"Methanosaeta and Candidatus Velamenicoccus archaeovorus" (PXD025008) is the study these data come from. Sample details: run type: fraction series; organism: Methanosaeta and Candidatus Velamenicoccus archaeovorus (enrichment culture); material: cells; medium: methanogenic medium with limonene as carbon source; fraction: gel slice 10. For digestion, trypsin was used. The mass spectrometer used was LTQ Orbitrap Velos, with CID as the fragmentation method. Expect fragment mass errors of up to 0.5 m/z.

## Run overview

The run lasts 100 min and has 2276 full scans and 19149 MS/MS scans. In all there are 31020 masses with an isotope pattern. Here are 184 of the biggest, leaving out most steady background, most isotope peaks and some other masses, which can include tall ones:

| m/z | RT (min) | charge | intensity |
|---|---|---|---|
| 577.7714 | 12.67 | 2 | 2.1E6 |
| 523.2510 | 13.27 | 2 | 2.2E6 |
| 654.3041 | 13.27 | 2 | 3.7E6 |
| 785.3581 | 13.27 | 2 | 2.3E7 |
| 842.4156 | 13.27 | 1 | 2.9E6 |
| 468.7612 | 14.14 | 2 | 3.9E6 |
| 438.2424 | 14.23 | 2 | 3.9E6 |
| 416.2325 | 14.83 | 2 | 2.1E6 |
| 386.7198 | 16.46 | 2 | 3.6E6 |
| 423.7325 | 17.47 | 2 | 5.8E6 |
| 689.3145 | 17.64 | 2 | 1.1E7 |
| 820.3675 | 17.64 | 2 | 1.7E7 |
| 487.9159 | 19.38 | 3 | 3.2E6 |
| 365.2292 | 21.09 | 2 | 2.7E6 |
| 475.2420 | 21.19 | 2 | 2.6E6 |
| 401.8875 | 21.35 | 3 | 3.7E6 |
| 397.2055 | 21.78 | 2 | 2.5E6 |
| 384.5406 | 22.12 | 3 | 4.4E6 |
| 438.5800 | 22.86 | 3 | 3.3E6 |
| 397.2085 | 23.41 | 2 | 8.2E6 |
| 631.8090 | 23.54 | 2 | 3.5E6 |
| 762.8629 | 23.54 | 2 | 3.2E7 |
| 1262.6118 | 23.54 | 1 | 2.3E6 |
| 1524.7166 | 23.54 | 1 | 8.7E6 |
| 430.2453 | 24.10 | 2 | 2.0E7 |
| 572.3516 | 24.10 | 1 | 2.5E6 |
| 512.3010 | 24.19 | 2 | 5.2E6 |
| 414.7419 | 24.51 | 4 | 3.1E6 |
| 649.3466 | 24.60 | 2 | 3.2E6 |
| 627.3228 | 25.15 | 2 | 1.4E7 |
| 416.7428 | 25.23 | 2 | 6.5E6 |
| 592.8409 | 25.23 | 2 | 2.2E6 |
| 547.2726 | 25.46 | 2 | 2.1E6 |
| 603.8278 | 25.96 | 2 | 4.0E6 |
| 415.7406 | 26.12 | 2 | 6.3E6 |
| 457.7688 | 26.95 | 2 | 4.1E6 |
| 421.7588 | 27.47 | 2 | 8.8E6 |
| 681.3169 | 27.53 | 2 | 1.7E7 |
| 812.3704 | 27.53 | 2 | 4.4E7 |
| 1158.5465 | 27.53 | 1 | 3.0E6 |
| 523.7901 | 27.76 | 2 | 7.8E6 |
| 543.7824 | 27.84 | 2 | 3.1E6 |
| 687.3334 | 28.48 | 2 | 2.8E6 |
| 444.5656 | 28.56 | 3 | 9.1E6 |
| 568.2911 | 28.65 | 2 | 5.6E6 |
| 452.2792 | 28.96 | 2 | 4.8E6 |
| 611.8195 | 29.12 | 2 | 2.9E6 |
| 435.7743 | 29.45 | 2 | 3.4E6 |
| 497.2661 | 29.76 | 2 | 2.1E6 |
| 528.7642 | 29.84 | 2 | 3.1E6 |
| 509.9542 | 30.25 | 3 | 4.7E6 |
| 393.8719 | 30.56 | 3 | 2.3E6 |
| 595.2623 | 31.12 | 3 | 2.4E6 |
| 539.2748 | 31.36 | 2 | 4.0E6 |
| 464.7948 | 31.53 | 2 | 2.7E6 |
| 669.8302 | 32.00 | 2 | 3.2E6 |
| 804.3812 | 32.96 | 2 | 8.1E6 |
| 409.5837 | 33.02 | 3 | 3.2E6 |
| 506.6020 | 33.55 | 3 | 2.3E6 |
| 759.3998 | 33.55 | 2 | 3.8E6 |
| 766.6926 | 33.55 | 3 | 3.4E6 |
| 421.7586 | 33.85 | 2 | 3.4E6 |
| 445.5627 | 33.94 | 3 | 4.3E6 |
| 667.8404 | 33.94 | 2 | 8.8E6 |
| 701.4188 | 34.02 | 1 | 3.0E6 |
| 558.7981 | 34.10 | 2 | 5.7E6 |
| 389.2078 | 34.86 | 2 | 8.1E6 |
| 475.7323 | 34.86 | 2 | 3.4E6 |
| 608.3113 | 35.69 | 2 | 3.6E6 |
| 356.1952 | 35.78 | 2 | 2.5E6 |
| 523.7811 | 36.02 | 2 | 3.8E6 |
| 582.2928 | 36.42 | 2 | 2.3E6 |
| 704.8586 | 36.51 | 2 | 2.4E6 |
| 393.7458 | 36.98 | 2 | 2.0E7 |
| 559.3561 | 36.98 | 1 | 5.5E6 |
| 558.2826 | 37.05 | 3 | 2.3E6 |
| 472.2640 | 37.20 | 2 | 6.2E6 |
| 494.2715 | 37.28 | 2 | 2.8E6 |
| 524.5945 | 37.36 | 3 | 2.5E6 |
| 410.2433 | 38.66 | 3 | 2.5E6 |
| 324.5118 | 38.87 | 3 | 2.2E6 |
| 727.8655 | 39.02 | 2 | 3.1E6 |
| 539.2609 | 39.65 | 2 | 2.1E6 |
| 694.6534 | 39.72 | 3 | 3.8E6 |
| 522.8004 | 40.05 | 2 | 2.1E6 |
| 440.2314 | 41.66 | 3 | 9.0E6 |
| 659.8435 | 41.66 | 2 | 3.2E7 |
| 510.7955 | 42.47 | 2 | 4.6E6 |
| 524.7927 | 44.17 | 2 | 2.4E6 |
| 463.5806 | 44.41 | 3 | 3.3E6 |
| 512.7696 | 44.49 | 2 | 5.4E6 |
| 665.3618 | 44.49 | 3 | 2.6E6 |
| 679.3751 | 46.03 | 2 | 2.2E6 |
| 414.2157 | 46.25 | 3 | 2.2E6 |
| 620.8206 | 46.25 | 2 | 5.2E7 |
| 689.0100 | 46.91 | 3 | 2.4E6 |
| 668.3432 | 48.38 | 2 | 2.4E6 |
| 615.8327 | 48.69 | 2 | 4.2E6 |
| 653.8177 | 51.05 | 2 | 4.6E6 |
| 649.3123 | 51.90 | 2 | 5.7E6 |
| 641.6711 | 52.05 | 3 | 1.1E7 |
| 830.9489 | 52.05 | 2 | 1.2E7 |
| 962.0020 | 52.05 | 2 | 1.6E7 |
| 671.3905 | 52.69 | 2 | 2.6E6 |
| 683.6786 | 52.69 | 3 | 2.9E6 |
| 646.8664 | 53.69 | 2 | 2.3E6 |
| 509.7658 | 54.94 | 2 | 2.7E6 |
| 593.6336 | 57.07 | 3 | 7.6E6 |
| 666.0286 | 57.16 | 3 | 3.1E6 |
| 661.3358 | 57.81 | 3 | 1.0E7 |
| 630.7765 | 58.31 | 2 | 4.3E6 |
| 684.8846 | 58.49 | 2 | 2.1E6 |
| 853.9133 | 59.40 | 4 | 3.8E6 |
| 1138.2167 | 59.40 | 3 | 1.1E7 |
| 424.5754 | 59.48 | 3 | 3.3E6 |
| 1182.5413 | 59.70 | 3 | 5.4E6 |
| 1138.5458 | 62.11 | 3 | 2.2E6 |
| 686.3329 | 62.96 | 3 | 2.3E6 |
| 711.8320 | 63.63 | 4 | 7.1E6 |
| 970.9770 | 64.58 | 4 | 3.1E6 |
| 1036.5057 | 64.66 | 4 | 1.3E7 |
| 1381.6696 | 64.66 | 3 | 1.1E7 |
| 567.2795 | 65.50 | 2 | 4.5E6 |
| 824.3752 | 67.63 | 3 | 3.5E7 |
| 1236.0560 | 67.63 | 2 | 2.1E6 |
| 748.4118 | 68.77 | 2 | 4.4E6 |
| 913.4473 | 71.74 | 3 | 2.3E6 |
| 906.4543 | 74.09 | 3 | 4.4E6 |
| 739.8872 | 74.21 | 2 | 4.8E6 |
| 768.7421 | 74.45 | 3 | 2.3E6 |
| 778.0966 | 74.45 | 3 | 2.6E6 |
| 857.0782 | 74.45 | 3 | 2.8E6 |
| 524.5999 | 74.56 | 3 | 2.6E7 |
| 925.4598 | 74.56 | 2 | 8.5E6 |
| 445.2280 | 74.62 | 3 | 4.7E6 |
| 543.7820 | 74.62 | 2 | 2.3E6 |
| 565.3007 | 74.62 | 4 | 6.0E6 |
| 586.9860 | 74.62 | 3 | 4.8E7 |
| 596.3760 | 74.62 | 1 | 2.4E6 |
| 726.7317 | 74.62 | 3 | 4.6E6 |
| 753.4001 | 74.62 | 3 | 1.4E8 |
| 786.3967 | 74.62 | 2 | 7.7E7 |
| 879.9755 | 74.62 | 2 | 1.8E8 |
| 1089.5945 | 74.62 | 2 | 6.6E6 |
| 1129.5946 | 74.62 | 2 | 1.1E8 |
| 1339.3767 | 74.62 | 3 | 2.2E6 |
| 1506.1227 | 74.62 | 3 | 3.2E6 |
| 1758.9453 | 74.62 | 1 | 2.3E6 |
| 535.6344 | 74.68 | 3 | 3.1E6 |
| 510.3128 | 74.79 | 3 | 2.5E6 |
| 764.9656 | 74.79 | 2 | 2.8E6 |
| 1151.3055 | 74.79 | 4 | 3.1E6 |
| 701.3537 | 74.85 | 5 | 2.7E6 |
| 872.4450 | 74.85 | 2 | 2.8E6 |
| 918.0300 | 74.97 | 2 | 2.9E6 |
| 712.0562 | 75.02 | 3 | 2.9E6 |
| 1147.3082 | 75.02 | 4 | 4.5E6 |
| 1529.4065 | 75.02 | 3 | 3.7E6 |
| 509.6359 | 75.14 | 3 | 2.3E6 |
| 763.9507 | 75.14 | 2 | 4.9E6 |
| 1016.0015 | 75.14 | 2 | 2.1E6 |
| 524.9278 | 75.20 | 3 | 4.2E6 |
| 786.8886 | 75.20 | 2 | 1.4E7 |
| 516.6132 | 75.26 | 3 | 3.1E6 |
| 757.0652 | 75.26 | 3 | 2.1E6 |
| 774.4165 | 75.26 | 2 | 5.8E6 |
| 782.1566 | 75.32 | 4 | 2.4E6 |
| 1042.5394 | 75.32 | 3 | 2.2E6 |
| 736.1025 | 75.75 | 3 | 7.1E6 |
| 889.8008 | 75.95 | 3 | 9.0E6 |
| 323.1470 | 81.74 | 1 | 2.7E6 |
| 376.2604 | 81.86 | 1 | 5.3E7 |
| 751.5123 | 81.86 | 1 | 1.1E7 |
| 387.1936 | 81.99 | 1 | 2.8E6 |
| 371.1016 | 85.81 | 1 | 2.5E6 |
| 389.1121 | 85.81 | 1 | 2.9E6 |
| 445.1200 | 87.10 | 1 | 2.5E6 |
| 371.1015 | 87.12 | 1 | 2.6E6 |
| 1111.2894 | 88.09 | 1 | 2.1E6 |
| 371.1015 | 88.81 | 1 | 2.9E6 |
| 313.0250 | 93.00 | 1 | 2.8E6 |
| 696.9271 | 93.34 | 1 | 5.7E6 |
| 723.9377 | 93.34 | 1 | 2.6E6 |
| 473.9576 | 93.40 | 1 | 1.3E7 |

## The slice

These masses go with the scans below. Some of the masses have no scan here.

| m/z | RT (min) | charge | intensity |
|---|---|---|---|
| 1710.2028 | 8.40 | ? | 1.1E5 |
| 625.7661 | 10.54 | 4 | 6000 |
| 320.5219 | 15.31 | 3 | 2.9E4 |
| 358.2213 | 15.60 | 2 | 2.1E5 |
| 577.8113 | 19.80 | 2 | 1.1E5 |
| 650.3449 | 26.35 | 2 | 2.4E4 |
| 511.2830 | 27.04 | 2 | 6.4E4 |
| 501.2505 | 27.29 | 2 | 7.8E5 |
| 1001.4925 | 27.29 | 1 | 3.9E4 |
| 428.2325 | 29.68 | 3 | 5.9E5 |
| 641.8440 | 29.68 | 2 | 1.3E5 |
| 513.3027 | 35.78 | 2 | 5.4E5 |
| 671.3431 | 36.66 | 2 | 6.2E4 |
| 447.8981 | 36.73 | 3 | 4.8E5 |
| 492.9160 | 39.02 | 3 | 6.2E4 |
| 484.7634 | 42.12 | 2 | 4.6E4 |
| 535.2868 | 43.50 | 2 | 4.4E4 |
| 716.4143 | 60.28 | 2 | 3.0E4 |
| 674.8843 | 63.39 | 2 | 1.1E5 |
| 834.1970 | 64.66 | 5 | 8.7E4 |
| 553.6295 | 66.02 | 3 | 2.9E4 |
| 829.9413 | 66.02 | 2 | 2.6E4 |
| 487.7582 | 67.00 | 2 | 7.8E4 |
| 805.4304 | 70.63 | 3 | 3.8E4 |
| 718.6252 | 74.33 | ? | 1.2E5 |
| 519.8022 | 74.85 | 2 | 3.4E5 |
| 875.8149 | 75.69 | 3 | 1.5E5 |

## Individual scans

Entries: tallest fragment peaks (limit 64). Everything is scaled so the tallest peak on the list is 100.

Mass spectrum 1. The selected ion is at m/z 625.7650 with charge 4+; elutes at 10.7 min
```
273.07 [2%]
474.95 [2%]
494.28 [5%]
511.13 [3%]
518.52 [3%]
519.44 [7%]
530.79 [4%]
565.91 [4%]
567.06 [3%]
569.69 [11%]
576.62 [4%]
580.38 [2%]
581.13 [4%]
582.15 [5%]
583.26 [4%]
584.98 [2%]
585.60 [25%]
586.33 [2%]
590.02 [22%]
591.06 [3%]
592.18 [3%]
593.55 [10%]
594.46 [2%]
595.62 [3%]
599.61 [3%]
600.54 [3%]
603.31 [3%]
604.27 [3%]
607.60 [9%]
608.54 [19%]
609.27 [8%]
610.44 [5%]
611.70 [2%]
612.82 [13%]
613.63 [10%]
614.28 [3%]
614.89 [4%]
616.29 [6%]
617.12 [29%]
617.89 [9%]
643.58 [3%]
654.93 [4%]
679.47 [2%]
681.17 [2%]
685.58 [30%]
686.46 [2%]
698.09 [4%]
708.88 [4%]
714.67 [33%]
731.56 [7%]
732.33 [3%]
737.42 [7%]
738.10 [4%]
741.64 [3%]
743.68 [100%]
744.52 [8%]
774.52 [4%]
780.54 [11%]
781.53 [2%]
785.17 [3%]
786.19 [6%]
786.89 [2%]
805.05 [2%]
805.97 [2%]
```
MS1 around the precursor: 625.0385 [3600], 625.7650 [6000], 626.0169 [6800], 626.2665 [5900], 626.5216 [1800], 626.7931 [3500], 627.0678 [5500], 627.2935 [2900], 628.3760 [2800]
What each peak is: 569.69 is y17+++ | 685.58 is y20+++ +YGQ | 714.67 is y21+++ +S | 743.68 is y22+++ +S | 273.07 is b3 +SGQ
Potential peptides:
1. SGQSSYGQHSSGSSQSSGYGQHGSR (70%)
2. something else (30%)

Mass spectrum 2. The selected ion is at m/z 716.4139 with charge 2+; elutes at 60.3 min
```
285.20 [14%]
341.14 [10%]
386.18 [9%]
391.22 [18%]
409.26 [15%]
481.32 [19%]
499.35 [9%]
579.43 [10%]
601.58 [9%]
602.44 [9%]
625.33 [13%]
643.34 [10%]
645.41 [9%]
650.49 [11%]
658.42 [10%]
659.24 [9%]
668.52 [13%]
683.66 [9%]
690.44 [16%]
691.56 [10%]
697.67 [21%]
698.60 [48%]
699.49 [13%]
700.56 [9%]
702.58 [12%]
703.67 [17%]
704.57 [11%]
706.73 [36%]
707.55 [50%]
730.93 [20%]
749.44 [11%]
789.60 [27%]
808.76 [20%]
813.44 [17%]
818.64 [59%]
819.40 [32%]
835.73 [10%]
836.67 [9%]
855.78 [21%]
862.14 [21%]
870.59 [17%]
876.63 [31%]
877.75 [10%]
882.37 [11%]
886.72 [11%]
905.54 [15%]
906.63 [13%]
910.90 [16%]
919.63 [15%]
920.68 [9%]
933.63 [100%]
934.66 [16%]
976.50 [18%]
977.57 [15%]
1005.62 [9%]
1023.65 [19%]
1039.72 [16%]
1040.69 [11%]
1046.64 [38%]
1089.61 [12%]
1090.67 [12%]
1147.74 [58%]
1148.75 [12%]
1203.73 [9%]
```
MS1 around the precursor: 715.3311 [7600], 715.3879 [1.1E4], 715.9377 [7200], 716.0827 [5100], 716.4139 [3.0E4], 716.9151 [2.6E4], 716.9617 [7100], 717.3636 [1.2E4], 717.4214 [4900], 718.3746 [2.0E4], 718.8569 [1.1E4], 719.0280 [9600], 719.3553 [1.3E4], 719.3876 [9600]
What each peak is: 409.26 is y3 +YVK | 579.43 is y5 +GL | 789.60 is y7 +PI | 876.63 is y8 +S | 933.63 is y9 +G | 1046.64 is y10 +L | 1147.74 is y11 +T | 285.20 is b3 +NGL | 386.18 is b4 +T | 499.35 is b5 +L | 643.34 is b7 +GS | 1023.65 is b11 | 481.32 is b5-H2O | 625.33 is b7-H2O | 1005.62 is b11-H2O | 707.55 is parent-H2O++ | 877.75 is y8 iso1 | 934.66 is y9 iso1 | 1148.75 is y11 iso1
Potential peptides:
1. NGLTLGSPIGLYVK (99%)

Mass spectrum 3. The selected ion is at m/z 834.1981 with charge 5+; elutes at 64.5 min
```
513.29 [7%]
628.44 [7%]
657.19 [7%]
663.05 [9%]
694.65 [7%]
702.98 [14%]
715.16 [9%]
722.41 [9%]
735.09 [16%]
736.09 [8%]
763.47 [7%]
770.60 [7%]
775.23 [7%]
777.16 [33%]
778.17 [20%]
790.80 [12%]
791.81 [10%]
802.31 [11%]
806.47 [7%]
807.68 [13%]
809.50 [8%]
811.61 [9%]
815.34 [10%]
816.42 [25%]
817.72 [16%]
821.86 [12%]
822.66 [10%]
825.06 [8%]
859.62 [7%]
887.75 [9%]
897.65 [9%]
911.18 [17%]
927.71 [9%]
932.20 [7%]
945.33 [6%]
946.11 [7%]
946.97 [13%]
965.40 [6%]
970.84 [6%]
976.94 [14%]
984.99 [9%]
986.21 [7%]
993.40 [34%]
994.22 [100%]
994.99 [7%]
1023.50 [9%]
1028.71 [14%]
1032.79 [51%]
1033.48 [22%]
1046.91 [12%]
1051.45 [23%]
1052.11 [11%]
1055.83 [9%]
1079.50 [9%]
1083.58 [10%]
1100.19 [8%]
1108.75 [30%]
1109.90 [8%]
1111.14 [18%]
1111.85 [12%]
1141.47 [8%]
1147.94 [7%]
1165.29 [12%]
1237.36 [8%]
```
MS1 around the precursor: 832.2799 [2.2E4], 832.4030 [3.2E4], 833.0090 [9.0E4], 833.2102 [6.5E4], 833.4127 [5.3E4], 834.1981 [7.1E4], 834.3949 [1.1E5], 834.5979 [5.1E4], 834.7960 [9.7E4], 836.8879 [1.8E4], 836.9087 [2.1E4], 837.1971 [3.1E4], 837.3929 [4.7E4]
What each peak is: none made
Potential peptides: no peptide assigned

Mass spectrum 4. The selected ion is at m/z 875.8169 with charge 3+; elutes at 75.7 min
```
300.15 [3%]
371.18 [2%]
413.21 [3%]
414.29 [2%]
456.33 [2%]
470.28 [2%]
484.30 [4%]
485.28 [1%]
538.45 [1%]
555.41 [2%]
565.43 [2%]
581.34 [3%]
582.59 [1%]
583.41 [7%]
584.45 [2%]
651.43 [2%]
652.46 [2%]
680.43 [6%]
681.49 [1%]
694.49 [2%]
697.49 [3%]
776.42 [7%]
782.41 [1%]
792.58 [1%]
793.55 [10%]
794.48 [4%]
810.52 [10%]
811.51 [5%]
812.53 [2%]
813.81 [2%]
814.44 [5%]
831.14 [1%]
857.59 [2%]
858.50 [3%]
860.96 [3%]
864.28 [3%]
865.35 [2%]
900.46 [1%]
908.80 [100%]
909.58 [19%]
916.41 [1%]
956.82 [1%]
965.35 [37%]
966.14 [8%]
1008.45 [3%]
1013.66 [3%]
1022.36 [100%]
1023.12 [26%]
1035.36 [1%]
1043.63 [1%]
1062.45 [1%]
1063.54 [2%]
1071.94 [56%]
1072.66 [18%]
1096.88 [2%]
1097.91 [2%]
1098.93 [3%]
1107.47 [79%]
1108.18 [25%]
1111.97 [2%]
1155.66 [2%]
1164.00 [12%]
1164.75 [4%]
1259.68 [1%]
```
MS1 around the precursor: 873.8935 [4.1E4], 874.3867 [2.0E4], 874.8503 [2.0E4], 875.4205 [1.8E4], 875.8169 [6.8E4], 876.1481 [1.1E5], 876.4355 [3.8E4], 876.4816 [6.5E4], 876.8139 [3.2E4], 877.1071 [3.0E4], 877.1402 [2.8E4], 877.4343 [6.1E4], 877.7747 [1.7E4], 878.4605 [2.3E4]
What each peak is: 908.80 is y16++ | 965.35 is y17++ +L | 1022.36 is y18++ +N | 1071.94 is y19++ +V | 1107.47 is y20++ +A | 1164.00 is y21++ +I | 776.42 is y21+++ | 300.15 is b3 +GEL | 413.21 is b4 +I | 484.30 is b5 +A | 583.41 is b6 +V | 697.49 is b7 +N | 810.52 is b8 +L | 565.43 is b6-H2O | 793.55 is b8-NH3 | 555.41 is a6 | 485.28 is b5 iso1 | 584.45 is b6 iso1 | 794.48 is b8-NH3 iso1 | 811.51 is b8 iso1
Potential peptides:
1. GELIAVNLPNFVVYTITHTEPGIK (90%)

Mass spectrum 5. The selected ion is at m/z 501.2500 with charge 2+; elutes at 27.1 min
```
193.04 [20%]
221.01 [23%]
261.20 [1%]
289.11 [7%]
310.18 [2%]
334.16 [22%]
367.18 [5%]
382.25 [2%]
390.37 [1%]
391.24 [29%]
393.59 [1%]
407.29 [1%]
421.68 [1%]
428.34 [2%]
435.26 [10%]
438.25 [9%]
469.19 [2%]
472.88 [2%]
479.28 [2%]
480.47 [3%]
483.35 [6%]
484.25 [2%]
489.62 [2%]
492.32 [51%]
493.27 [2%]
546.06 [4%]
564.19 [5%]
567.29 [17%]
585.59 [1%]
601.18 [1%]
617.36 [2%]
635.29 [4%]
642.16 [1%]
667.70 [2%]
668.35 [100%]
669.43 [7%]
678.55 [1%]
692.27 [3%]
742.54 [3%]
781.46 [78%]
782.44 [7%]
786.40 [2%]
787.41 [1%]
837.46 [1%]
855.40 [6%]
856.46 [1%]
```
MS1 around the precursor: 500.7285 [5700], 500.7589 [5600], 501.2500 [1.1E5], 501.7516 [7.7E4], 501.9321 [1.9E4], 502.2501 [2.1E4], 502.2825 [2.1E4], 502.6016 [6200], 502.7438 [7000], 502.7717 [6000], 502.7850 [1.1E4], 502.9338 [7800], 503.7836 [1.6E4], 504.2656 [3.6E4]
What each peak is: 310.18 is y2 +YK | 367.18 is y3 +G | 438.25 is y4 +A | 567.29 is y5 +E | 668.35 is y6 +T | 781.46 is y7 +I | 391.24 is y7++ | 221.01 is b2 +GY | 334.16 is b3 +I | 435.26 is b4 +T | 564.19 is b5 +E | 635.29 is b6 +A | 692.27 is b7 +G | 855.40 is b8 +Y | 193.04 is a2 | 492.32 is parent-H2O++ | 669.43 is y6 iso1 | 782.44 is y7 iso1 | 856.46 is b8 iso1
Potential peptides:
1. GYITEAGYK (99%)

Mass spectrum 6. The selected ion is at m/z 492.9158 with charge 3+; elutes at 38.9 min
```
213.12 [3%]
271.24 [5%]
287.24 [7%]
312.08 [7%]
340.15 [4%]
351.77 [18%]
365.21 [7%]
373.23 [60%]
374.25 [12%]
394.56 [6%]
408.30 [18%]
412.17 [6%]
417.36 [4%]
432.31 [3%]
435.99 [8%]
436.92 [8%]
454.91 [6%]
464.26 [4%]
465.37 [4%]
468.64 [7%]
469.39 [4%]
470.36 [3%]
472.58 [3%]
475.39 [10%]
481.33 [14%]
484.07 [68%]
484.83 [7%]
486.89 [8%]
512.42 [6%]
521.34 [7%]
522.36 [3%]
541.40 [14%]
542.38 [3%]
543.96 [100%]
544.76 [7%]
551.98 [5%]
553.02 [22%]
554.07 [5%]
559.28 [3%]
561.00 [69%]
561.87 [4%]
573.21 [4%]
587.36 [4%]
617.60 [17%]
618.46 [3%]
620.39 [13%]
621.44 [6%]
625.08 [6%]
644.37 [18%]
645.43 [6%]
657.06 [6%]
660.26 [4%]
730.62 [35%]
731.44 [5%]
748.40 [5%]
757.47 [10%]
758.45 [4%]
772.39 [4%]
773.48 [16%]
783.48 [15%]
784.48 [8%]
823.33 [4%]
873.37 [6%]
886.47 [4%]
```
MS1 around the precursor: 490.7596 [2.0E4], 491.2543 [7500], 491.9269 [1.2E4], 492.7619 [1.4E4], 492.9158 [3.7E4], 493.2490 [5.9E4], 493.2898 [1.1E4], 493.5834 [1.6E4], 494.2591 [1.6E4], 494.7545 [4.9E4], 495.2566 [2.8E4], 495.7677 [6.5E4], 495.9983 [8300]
What each peak is: 373.23 is y3 +PEK | 587.36 is y5 +VD | 644.37 is y6 +G | 757.47 is y7 +L | 886.47 is y8 +E | 512.42 is y9++ +H | 561.00 is y10++ +P | 617.60 is y11++ +I | 553.02 is b10++ | 351.77 is b6-H2O++ | 408.30 is b7-H2O++ | 543.96 is b10-H2O++ | 374.25 is y3 iso1 | 645.43 is y6 iso1 | 758.45 is y7 iso1
Potential peptides:
1. QDIPHELGVDPEK (99%)

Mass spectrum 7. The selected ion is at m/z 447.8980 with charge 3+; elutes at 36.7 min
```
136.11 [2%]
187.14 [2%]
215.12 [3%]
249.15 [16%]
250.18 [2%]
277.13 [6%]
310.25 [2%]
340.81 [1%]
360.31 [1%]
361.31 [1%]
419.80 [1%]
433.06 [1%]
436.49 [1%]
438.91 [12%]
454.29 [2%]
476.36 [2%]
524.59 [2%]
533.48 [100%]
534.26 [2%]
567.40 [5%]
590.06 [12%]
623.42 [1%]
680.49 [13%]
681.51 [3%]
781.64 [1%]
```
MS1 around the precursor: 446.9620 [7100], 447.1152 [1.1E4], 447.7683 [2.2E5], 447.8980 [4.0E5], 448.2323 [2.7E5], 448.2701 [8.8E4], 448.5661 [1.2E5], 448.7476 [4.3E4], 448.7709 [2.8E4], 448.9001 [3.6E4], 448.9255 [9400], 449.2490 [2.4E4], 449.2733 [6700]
What each peak is: 623.42 is y5 | 533.48 is y9++ | 590.06 is y10++ +I | 277.13 is b2 +YI | 249.15 is a2
Potential peptides:
1. YIGRNDFDLTK (99%)

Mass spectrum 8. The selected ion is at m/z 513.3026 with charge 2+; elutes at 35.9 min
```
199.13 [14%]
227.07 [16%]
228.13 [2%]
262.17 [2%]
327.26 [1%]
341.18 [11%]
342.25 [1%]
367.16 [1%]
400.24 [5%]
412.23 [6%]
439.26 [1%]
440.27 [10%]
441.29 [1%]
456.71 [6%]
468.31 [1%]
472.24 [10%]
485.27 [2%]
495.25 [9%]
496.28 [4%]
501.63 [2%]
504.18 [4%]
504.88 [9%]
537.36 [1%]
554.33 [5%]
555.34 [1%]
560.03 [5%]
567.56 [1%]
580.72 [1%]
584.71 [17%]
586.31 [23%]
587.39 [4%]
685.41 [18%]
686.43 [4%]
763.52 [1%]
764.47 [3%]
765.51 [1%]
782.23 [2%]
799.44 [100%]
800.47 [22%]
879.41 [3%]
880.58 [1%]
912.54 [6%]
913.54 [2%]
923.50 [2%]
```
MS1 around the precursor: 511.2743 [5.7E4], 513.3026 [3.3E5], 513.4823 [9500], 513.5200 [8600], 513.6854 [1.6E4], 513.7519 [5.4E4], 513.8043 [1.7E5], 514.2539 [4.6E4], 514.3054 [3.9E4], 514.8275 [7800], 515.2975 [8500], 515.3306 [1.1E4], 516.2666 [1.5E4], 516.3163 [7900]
What each peak is: 262.17 is y2 +DK | 472.24 is y4 +PI | 586.31 is y5 +N | 685.41 is y6 +V | 799.44 is y7 +N | 400.24 is y7++ | 912.54 is y8 +L | 456.71 is y8++ | 227.07 is b2 +IL | 341.18 is b3 +N | 440.27 is b4 +V | 554.33 is b5 +N | 764.47 is b7 +PI | 879.41 is b8 +D | 199.13 is a2 | 412.23 is a4 | 441.29 is b4 iso1 | 555.34 is b5 iso1 | 587.39 is y5 iso1 | 686.43 is y6 iso1 | 765.51 is b7 iso1 | 800.47 is y7 iso1 | 880.58 is b8 iso1 | 913.54 is y8 iso1
Potential peptides:
1. ILNVNPIDK (99%)

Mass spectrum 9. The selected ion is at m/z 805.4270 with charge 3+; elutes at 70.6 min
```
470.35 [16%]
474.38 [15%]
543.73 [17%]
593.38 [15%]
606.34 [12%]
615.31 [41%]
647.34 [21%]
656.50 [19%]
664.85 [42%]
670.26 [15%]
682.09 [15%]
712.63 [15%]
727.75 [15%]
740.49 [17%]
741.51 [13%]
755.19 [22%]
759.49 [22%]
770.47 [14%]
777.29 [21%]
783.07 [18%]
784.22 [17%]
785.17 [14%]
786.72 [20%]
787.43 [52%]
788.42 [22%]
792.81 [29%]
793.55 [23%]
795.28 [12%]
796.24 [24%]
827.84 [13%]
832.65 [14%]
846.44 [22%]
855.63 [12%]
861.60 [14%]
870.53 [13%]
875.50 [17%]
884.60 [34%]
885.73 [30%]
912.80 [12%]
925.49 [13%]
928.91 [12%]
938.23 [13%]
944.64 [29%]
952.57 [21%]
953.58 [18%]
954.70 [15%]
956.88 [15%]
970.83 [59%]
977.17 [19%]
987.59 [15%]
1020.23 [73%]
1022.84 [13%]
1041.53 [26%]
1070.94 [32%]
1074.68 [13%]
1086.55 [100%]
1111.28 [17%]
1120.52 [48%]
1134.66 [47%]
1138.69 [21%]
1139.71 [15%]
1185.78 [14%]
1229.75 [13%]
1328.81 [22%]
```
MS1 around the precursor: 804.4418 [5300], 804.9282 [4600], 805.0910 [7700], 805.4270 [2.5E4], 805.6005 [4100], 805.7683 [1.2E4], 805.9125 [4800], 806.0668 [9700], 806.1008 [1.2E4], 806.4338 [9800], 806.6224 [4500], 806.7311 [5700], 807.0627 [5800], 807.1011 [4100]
What each peak is: 647.34 is y5 | 861.60 is y7 +TI | 1086.55 is y9 +PQ | 1185.78 is y10 +V | 987.59 is b10 | 1229.75 is b12 +LE | 615.31 is b12++ | 1328.81 is b13 +V | 664.85 is b13++ | 884.60 is b17++ | 977.17 is b19++ +GQ | 1041.53 is b20++ +E | 1134.66 is b21++ +W | 593.38 is b6-H2O or y10++
Potential peptides:
1. RGIANVATGFLEVPQTIGQEWK (90%)

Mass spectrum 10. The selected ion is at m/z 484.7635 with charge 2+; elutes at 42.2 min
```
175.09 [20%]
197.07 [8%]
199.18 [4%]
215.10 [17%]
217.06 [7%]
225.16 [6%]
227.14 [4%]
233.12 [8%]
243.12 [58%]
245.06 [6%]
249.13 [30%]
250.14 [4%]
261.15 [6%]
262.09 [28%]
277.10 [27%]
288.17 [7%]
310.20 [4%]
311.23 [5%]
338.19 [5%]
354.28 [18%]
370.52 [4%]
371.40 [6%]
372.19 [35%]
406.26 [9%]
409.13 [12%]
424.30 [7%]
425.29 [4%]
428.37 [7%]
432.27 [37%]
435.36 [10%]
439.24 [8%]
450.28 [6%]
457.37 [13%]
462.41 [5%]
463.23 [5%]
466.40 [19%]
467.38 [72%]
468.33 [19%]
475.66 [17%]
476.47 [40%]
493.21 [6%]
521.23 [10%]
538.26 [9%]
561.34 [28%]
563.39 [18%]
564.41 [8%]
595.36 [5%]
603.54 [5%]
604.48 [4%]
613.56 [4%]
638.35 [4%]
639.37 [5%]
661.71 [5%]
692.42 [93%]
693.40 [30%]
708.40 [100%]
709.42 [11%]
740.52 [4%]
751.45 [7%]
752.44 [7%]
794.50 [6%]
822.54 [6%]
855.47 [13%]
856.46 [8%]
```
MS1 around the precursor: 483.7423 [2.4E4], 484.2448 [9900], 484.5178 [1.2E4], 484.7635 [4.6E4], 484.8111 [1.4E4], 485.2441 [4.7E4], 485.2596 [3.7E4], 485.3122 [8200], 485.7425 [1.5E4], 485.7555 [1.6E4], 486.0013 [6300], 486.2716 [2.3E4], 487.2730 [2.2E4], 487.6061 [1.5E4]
What each peak is: 175.09 is y1 +R | 288.17 is y2 +L | 435.36 is y3 +F | 563.39 is y4 +Q | 692.42 is y5 +E | 855.47 is y6 +Y | 428.37 is y6++ | 277.10 is b2 +IY | 406.26 is b3 +E | 794.50 is b6 +QFL | 249.13 is a2 | 475.66 is parent-H2O++ | 564.41 is y4 iso1 | 693.40 is y5 iso1 | 856.46 is y6 iso1
Potential peptides:
1. IYEQFLR (90%)

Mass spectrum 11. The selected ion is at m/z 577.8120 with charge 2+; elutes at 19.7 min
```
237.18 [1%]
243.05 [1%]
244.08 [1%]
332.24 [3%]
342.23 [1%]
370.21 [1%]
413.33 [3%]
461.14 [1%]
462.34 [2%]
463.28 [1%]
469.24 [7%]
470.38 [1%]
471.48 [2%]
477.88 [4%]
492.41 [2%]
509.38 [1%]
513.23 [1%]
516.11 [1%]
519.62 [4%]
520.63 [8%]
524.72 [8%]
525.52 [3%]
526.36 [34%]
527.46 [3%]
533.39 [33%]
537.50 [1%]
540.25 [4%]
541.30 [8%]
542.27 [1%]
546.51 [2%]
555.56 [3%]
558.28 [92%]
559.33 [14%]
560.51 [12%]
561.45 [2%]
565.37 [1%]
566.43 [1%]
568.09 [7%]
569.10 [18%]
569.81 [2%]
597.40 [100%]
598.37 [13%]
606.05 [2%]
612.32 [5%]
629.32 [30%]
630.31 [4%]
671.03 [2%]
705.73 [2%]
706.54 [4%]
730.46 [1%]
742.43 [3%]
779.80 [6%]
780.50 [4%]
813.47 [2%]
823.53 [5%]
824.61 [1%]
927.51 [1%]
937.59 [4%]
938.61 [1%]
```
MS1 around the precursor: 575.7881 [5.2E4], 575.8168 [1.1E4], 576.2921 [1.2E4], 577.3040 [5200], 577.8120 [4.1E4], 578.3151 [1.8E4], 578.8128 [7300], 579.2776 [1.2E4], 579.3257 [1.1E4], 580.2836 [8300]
What each peak is: none made
Potential peptides: no confident match

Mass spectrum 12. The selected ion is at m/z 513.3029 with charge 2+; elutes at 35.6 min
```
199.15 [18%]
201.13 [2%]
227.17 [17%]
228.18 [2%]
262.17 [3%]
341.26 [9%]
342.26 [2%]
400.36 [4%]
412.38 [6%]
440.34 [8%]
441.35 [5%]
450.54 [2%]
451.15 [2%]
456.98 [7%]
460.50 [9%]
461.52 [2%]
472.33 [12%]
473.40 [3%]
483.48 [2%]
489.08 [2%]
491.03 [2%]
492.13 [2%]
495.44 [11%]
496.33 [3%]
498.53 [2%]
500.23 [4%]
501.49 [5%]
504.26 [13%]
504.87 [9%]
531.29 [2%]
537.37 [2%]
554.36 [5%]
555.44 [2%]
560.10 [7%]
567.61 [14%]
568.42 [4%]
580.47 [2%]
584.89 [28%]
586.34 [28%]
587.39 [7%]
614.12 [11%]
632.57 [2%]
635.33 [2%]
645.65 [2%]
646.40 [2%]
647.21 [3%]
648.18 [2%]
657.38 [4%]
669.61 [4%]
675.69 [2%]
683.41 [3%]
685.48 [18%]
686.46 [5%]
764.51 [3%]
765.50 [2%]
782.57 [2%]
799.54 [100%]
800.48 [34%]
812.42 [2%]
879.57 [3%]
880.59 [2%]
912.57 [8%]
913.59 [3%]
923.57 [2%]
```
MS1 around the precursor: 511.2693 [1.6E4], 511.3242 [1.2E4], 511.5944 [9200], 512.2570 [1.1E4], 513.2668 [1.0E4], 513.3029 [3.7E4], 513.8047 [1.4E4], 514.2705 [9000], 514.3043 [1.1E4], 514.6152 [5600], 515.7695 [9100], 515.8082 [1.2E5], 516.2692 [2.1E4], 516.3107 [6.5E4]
Same precursor as scan 8 and at about the same time. Shared peaks include scan 8's y2, y4, y5, y6, y7, y7++, y8 and y8++.
What each peak is: 262.17 is y2 +DK | 472.33 is y4 +PI | 586.34 is y5 +N | 685.48 is y6 +V | 799.54 is y7 +N | 400.36 is y7++ | 912.57 is y8 +L | 456.98 is y8++ | 227.17 is b2 +IL | 341.26 is b3 +N | 440.34 is b4 +V | 554.36 is b5 +N | 764.51 is b7 +PI | 879.57 is b8 +D | 537.37 is b5-NH3 | 199.15 is a2 | 412.38 is a4 | 504.26 is parent-H2O++ | 473.40 is y4 iso1 | 555.44 is b5 iso1 | 587.39 is y5 iso1 | 686.46 is y6 iso1 | 800.48 is y7 iso1 | 880.59 is b8 iso1 | 913.59 is y8 iso1
Potential peptides:
1. ILNVNPIDK (99%)

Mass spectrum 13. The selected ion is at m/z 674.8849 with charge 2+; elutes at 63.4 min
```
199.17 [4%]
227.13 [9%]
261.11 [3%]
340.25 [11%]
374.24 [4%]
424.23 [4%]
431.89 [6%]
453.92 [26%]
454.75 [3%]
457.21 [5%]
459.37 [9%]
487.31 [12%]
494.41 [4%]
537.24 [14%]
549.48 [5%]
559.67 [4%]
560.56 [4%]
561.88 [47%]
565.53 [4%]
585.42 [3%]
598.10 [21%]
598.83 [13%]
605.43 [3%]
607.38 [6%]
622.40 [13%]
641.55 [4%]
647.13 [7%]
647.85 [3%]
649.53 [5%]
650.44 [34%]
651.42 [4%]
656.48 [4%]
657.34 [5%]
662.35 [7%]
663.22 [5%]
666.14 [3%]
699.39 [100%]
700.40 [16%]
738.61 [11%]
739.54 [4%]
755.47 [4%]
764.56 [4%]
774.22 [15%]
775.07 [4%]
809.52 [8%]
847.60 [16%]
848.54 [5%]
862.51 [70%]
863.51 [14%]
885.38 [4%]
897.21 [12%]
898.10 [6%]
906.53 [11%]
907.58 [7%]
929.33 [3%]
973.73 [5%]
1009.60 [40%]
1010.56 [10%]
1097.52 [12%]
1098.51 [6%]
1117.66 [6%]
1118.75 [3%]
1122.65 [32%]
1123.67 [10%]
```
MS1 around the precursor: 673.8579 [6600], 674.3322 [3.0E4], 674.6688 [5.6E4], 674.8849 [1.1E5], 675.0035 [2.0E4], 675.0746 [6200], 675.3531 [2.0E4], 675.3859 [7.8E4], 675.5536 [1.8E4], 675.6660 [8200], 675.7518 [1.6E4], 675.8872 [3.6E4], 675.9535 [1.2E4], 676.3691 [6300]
What each peak is: 699.39 is y6 | 862.51 is y7 +Y | 431.89 is y7++ | 1009.60 is y8 +F | 1122.65 is y9 +L | 561.88 is y9++ | 227.13 is b2 +LI | 340.25 is b3 +L | 487.31 is b4 +F | 650.44 is b5 +Y | 1117.66 is b9 | 457.21 is y4-NH3 | 585.42 is y5-NH3 | 199.17 is a2 | 459.37 is a4 | 622.40 is a5 | 651.42 is b5 iso1 | 700.40 is y6 iso1 | 863.51 is y7 iso1 | 1010.56 is y8 iso1 | 1118.75 is b9 iso1 | 1123.67 is y9 iso1
Potential peptides:
1. LILFYPQEIGR (99%)

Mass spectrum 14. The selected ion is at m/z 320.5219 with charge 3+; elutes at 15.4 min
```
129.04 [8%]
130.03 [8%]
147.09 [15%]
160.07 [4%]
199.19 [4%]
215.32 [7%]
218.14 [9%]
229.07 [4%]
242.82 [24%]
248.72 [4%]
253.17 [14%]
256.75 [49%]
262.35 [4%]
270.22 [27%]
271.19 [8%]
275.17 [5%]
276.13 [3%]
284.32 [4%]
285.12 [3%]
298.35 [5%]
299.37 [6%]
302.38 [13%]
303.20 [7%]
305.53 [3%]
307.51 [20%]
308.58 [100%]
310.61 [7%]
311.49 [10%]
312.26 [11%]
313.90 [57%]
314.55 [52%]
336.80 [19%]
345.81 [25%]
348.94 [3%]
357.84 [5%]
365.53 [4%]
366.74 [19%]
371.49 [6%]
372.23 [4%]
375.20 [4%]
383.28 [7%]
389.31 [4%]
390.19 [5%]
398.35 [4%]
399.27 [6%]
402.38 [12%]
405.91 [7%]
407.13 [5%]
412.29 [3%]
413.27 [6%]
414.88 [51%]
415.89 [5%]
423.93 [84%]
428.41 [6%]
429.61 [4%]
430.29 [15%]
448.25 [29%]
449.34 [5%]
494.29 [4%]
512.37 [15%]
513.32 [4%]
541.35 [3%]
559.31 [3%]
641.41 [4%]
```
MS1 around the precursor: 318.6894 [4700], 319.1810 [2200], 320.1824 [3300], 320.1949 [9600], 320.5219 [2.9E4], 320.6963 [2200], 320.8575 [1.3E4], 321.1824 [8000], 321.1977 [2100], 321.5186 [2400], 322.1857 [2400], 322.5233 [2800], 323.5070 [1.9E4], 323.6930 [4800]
What each peak is: 147.09 is y1 +K | 218.14 is y2 +A | 448.25 is y4 +ET | 345.81 is y6++ +LE | 423.93 is y7++ +R | 270.22 is b2 +IR | 383.28 is b3 +L | 512.37 is b4 +E | 256.75 is b4++ | 641.41 is b5 +E | 336.80 is y6-H2O++ | 414.88 is y7-H2O++ | 253.17 is b2-NH3 | 312.26 is b5-H2O++ | 314.55 is parent-H2O+++ | 449.34 is y4 iso1 | 513.32 is b4 iso1
Potential peptides:
1. IRLEETAK (99%)

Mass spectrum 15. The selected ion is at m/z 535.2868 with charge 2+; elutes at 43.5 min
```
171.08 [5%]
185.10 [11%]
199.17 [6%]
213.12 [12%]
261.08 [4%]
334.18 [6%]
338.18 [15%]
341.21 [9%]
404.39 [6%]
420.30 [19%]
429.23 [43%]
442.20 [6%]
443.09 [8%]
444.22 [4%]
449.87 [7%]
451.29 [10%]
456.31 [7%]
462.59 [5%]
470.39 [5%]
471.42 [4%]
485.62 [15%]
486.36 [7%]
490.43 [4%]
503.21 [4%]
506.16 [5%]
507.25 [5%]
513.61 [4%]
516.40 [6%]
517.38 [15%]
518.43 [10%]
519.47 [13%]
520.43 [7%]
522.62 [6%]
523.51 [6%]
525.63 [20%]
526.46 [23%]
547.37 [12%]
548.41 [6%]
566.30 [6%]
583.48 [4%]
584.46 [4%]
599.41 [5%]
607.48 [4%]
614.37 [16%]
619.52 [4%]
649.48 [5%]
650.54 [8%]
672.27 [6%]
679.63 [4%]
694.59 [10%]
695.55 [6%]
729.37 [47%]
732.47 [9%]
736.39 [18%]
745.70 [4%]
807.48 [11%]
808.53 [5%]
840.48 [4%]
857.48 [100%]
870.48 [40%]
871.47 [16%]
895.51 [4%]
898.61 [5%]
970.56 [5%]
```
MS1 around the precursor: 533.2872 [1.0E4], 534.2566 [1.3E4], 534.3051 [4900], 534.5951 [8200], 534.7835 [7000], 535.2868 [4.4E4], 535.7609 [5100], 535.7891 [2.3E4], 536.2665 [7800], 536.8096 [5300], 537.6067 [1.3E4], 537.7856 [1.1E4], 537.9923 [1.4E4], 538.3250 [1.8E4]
What each peak is: 338.18 is y2 +YR | 451.29 is y3 +L | 614.37 is y4 +Y | 729.37 is y5 +D | 857.48 is y6 +Q | 429.23 is y6++ | 970.56 is y7 +L | 485.62 is y7++ | 213.12 is b2 +VL | 341.21 is b3 +Q | 456.31 is b4 +D | 732.47 is b6 +YL | 895.51 is b7 +Y | 840.48 is y6-NH3 | 420.30 is y6-H2O++ | 185.10 is a2 | 526.46 is parent-H2O++
Potential peptides:
1. VLQDYLYR (99%)

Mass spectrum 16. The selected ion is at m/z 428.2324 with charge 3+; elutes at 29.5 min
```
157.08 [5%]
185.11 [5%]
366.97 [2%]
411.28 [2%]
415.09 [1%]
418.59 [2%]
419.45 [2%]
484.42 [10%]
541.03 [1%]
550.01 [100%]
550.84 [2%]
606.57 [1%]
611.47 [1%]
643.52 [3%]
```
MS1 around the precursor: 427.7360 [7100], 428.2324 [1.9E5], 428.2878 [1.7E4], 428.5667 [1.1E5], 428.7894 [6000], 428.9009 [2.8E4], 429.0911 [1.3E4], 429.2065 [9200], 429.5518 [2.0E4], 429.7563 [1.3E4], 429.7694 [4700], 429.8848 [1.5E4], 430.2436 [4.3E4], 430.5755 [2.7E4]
What each peak is: 484.42 is y9++ | 550.01 is y10++ +M | 185.11 is b2 +AI | 157.08 is a2
Potential peptides:
1. AIMVTGSLPEHK (90%)

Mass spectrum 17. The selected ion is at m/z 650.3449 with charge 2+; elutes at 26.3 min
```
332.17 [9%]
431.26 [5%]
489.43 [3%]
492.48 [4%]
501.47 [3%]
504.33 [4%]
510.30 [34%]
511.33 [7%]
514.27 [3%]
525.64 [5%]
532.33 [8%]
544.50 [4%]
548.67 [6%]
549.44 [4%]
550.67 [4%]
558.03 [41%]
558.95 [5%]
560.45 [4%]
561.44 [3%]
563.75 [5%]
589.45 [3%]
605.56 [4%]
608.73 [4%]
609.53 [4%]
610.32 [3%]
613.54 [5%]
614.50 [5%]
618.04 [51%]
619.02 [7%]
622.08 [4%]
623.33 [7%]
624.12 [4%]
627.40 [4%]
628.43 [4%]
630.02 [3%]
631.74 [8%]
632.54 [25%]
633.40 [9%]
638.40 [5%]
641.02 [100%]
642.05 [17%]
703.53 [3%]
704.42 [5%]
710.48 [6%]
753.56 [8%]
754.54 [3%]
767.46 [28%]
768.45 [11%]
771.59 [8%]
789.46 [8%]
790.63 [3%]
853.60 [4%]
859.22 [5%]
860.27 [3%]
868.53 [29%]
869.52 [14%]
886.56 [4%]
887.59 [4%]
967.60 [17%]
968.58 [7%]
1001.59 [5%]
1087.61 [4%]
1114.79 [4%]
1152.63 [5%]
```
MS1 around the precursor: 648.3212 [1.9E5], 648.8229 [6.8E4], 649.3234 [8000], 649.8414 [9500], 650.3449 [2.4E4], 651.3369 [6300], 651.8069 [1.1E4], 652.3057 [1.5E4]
What each peak is: 510.30 is y4 | 623.33 is y5 +L | 710.48 is y6 +S | 767.46 is y7 +G | 868.53 is y8 +T | 967.60 is y9 +V | 558.03 is y10++ +M(+15.99) | 332.17 is b3 +AIM(+15.99) | 431.26 is b4 +V | 532.33 is b5 +T | 589.45 is b6 +G | 789.46 is b8 +SL | 886.56 is b9 +P | 1152.63 is b11 +EH | 514.27 is b5-H2O | 504.33 is a5 | 641.02 is parent-H2O++ | 511.33 is y4 iso1 | 768.45 is y7 iso1 | 790.63 is b8 iso1 | 869.52 is y8 iso1 | 968.58 is y9 iso1
Potential peptides:
1. AIM(+15.99)VTGSLPEHK via the M+1 peak (99%)

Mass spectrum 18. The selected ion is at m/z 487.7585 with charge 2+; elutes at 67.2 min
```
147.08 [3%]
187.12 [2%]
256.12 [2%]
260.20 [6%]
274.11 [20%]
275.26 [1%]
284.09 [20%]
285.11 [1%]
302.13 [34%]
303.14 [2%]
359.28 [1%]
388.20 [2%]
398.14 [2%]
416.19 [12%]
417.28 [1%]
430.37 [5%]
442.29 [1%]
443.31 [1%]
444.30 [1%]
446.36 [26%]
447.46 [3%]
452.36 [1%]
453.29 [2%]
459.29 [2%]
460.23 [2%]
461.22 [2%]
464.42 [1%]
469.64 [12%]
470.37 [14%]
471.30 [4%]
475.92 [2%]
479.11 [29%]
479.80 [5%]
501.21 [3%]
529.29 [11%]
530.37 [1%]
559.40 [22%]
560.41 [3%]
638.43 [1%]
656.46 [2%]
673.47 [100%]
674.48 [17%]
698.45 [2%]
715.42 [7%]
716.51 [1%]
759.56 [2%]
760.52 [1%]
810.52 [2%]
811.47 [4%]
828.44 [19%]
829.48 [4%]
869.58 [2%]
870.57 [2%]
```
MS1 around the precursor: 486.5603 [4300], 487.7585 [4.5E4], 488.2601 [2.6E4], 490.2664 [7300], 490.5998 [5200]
What each peak is: 147.08 is y1 +K | 260.20 is y2 +L | 446.36 is y3 +W | 559.40 is y4 +I | 673.47 is y5 +N | 430.37 is y6++ +W | 302.13 is b2 +DW | 416.19 is b3 +N | 529.29 is b4 +I | 715.42 is b5 +W | 828.44 is b6 +L | 284.09 is b2-H2O | 398.14 is b3-H2O | 810.52 is b6-H2O | 811.47 is b6-NH3 | 274.11 is a2 | 501.21 is a4 | 479.11 is parent-H2O++ | 417.28 is b3 iso1 | 447.46 is y3 iso1 | 530.37 is b4 iso1 | 560.41 is y4 iso1 | 674.48 is y5 iso1 | 716.51 is b5 iso1 | 829.48 is b6 iso1
Potential peptides:
1. DWNIWLK (99%)

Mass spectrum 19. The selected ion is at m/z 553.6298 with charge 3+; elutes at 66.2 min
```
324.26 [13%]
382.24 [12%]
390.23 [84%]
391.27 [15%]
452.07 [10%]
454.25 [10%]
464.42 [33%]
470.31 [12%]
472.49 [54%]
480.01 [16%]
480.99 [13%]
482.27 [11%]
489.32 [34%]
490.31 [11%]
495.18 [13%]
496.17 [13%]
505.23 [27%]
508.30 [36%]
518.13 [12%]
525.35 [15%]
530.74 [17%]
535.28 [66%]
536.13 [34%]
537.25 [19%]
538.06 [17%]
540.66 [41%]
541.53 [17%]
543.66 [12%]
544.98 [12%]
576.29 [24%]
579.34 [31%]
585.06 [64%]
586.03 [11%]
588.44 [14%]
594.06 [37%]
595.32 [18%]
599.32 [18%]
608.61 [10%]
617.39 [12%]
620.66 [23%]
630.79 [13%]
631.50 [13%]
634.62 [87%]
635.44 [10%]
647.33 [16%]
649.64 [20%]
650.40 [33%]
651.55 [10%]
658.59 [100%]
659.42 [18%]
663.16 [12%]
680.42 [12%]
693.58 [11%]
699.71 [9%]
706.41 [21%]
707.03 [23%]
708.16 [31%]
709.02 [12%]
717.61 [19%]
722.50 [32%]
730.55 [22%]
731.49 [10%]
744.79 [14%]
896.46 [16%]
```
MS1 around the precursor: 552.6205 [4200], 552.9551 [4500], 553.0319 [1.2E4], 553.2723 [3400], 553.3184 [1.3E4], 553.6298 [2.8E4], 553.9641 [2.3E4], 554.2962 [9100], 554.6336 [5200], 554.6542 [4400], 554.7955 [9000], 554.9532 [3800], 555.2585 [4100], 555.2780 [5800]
What each peak is: 508.30 is y4 | 579.34 is y5 +A | 650.40 is y6 +A | 530.74 is y10++ | 595.32 is y11++ +E | 630.79 is y12++ +A | 680.42 is y13++ +V | 470.31 is b5 | 599.32 is b6 +E | 896.46 is b9 +SPI | 505.23 is b10++ +I | 540.66 is b11++ +A | 576.29 is b12++ +A | 651.55 is y6 iso1
Potential peptides:
1. AVEVAESPIIAAFDAR (90%)

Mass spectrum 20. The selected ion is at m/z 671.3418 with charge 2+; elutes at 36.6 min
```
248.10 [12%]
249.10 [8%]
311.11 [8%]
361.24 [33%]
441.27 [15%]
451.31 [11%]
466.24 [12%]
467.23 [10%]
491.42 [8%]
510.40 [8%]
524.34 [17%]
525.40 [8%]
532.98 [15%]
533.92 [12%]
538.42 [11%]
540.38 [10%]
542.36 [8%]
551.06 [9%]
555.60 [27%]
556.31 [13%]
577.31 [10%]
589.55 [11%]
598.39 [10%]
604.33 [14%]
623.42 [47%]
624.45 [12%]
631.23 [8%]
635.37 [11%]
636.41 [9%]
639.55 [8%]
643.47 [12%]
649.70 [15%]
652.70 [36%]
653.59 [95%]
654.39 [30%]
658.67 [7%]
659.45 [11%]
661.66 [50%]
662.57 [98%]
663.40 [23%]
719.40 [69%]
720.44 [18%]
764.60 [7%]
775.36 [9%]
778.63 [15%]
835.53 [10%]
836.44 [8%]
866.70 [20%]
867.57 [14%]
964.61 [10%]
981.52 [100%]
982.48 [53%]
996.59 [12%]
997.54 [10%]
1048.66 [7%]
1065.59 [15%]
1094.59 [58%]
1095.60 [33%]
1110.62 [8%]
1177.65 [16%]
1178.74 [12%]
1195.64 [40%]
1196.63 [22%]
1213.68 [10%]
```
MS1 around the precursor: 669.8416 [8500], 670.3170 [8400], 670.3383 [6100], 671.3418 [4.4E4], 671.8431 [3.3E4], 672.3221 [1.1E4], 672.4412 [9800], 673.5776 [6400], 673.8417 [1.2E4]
What each peak is: 248.10 is y2 +TK | 361.24 is y3 +L | 623.42 is y5 +FD | 1065.59 is y9 | 604.33 is b5 | 719.40 is b6 +D | 981.52 is b8 +FD | 491.42 is b8++ | 1094.59 is b9 +L | 1195.64 is b10 +T | 598.39 is b10++ | 1048.66 is y9-NH3 | 1177.65 is b10-H2O | 662.57 is parent-H2O++ | 624.45 is y5 iso1 | 982.48 is b8 iso1 | 1095.60 is b9 iso1 | 1196.63 is b10 iso1
Potential peptides:
1. YIGRNDFDLTK (99%)

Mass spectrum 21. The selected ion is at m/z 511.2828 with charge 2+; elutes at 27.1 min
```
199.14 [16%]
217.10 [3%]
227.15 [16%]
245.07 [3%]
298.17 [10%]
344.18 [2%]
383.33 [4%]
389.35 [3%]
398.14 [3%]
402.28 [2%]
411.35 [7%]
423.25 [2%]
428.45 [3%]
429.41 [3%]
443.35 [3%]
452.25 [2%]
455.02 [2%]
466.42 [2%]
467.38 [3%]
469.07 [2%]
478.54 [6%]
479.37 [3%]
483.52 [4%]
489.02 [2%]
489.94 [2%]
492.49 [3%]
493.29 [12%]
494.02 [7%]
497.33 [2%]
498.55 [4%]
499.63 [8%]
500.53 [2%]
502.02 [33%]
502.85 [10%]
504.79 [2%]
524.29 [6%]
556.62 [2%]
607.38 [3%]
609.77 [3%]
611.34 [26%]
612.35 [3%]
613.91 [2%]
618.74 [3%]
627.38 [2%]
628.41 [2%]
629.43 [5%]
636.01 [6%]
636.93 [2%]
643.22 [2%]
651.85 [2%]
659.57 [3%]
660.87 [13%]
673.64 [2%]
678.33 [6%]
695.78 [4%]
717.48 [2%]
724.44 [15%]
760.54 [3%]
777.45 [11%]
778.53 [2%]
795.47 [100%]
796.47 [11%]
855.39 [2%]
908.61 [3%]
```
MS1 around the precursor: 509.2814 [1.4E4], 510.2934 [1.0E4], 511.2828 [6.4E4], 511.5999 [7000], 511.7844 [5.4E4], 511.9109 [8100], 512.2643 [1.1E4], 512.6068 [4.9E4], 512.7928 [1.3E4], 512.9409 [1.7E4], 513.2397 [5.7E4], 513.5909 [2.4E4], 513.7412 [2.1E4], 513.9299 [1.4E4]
What each peak is: 423.25 is y3 +M(+15.99)EK | 524.29 is y4 +T | 611.34 is y5 +S | 724.44 is y6 +L | 795.47 is y7 +A | 908.61 is y8 +I | 227.15 is b2 +II | 298.17 is b3 +A | 411.35 is b4 +L | 777.45 is y7-H2O | 199.14 is a2 | 383.33 is a4 | 502.02 is parent-H2O++ | 612.35 is y5 iso1 | 796.47 is y7 iso1
Potential peptides:
1. IIALSTM(+15.99)EK (99%)

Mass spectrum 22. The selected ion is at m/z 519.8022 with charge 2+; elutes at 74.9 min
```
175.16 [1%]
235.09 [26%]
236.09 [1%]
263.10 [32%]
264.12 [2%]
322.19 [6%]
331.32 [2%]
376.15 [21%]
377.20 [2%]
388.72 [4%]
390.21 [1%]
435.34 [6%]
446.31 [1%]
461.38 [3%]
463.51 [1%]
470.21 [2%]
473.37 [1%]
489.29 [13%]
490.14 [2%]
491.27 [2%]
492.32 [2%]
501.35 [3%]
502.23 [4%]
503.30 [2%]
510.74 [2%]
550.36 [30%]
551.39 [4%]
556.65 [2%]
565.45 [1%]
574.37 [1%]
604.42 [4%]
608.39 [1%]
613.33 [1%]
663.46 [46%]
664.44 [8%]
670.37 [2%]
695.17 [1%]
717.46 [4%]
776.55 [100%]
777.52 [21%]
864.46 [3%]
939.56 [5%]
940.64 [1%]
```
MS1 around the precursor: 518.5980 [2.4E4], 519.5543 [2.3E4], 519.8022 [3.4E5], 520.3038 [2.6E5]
What each peak is: 175.16 is y1 +R | 322.19 is y2 +F | 435.34 is y3 +L | 550.36 is y4 +D | 663.46 is y5 +L | 776.55 is y6 +L | 388.72 is y6++ | 939.56 is y7 +Y | 263.10 is b2 +VY | 376.15 is b3 +L | 489.29 is b4 +L | 604.42 is b5 +D | 717.46 is b6 +L | 864.46 is b7 +F | 235.09 is a2 | 510.74 is parent-H2O++ | 377.20 is b3 iso1 | 490.14 is b4 iso1 | 551.39 is y4 iso1 | 664.44 is y5 iso1 | 777.52 is y6 iso1 | 940.64 is y7 iso1
Potential peptides:
1. VYLLDLFR (99%)

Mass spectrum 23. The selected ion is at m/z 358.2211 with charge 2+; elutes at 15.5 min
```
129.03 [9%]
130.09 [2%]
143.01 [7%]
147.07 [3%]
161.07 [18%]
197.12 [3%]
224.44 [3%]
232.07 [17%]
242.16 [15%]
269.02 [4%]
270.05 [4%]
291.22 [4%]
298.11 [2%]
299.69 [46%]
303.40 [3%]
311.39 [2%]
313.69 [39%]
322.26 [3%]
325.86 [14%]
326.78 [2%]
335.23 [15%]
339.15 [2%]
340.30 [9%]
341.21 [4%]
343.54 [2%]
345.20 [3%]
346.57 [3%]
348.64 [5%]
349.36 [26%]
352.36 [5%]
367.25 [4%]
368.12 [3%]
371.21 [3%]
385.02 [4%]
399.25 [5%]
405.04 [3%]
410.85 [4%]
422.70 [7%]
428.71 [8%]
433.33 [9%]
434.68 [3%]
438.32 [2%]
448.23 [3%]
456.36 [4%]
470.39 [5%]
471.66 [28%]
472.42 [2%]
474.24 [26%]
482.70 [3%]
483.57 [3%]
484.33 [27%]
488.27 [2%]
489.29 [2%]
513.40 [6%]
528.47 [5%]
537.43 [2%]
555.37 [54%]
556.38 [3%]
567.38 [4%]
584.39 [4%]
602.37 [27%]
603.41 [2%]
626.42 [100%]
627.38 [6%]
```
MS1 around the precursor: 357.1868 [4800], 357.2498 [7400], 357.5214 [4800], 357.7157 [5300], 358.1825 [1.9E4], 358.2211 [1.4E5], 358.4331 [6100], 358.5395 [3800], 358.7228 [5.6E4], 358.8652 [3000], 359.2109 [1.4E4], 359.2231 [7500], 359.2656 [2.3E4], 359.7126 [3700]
What each peak is: 161.07 is y2 +AA | 232.07 is y3 +A | 345.20 is y4 +I | 474.24 is y5 +E | 602.37 is y6 +K | 242.16 is b2 +IK | 371.21 is b3 +E | 484.33 is b4 +I | 555.37 is b5 +A | 626.42 is b6 +A | 313.69 is b6++ | 584.39 is y6-H2O | 537.43 is b5-H2O | 349.36 is parent-H2O++ | 556.38 is b5 iso1 | 603.41 is y6 iso1 | 627.38 is b6 iso1
Potential peptides:
1. IKEIAAA (99%)

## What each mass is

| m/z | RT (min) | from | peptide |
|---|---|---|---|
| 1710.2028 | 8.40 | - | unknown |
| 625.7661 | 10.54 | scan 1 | SGQSSYGQHSSGSSQSSGYGQHGSR (uncertain) |
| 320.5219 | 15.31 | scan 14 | IRLEETAK |
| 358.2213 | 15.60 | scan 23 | IKEIAAA |
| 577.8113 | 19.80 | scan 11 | unknown |
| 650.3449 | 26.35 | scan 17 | AIM(+15.99)VTGSLPEHK via the M+1 peak |
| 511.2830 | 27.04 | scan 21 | IIALSTM(+15.99)EK |
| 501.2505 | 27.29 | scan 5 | GYITEAGYK |
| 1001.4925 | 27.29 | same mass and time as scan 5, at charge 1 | GYITEAGYK |
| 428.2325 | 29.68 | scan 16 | AIMVTGSLPEHK |
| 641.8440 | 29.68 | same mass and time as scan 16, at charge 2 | AIMVTGSLPEHK |
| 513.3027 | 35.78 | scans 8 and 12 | ILNVNPIDK |
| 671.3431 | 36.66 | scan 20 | YIGRNDFDLTK |
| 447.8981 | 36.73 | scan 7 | YIGRNDFDLTK |
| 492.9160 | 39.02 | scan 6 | QDIPHELGVDPEK |
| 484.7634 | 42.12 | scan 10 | IYEQFLR |
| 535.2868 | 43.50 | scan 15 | VLQDYLYR |
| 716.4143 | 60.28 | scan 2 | NGLTLGSPIGLYVK |
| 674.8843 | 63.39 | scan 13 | LILFYPQEIGR |
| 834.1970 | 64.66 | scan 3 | unknown |
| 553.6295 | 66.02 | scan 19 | AVEVAESPIIAAFDAR |
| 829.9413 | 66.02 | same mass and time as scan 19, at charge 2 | AVEVAESPIIAAFDAR |
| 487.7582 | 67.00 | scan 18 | DWNIWLK |
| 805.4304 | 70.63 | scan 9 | RGIANVATGFLEVPQTIGQEWK |
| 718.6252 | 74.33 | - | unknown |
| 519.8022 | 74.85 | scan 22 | VYLLDLFR |
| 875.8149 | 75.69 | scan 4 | GELIAVNLPNFVVYTITHTEPGIK |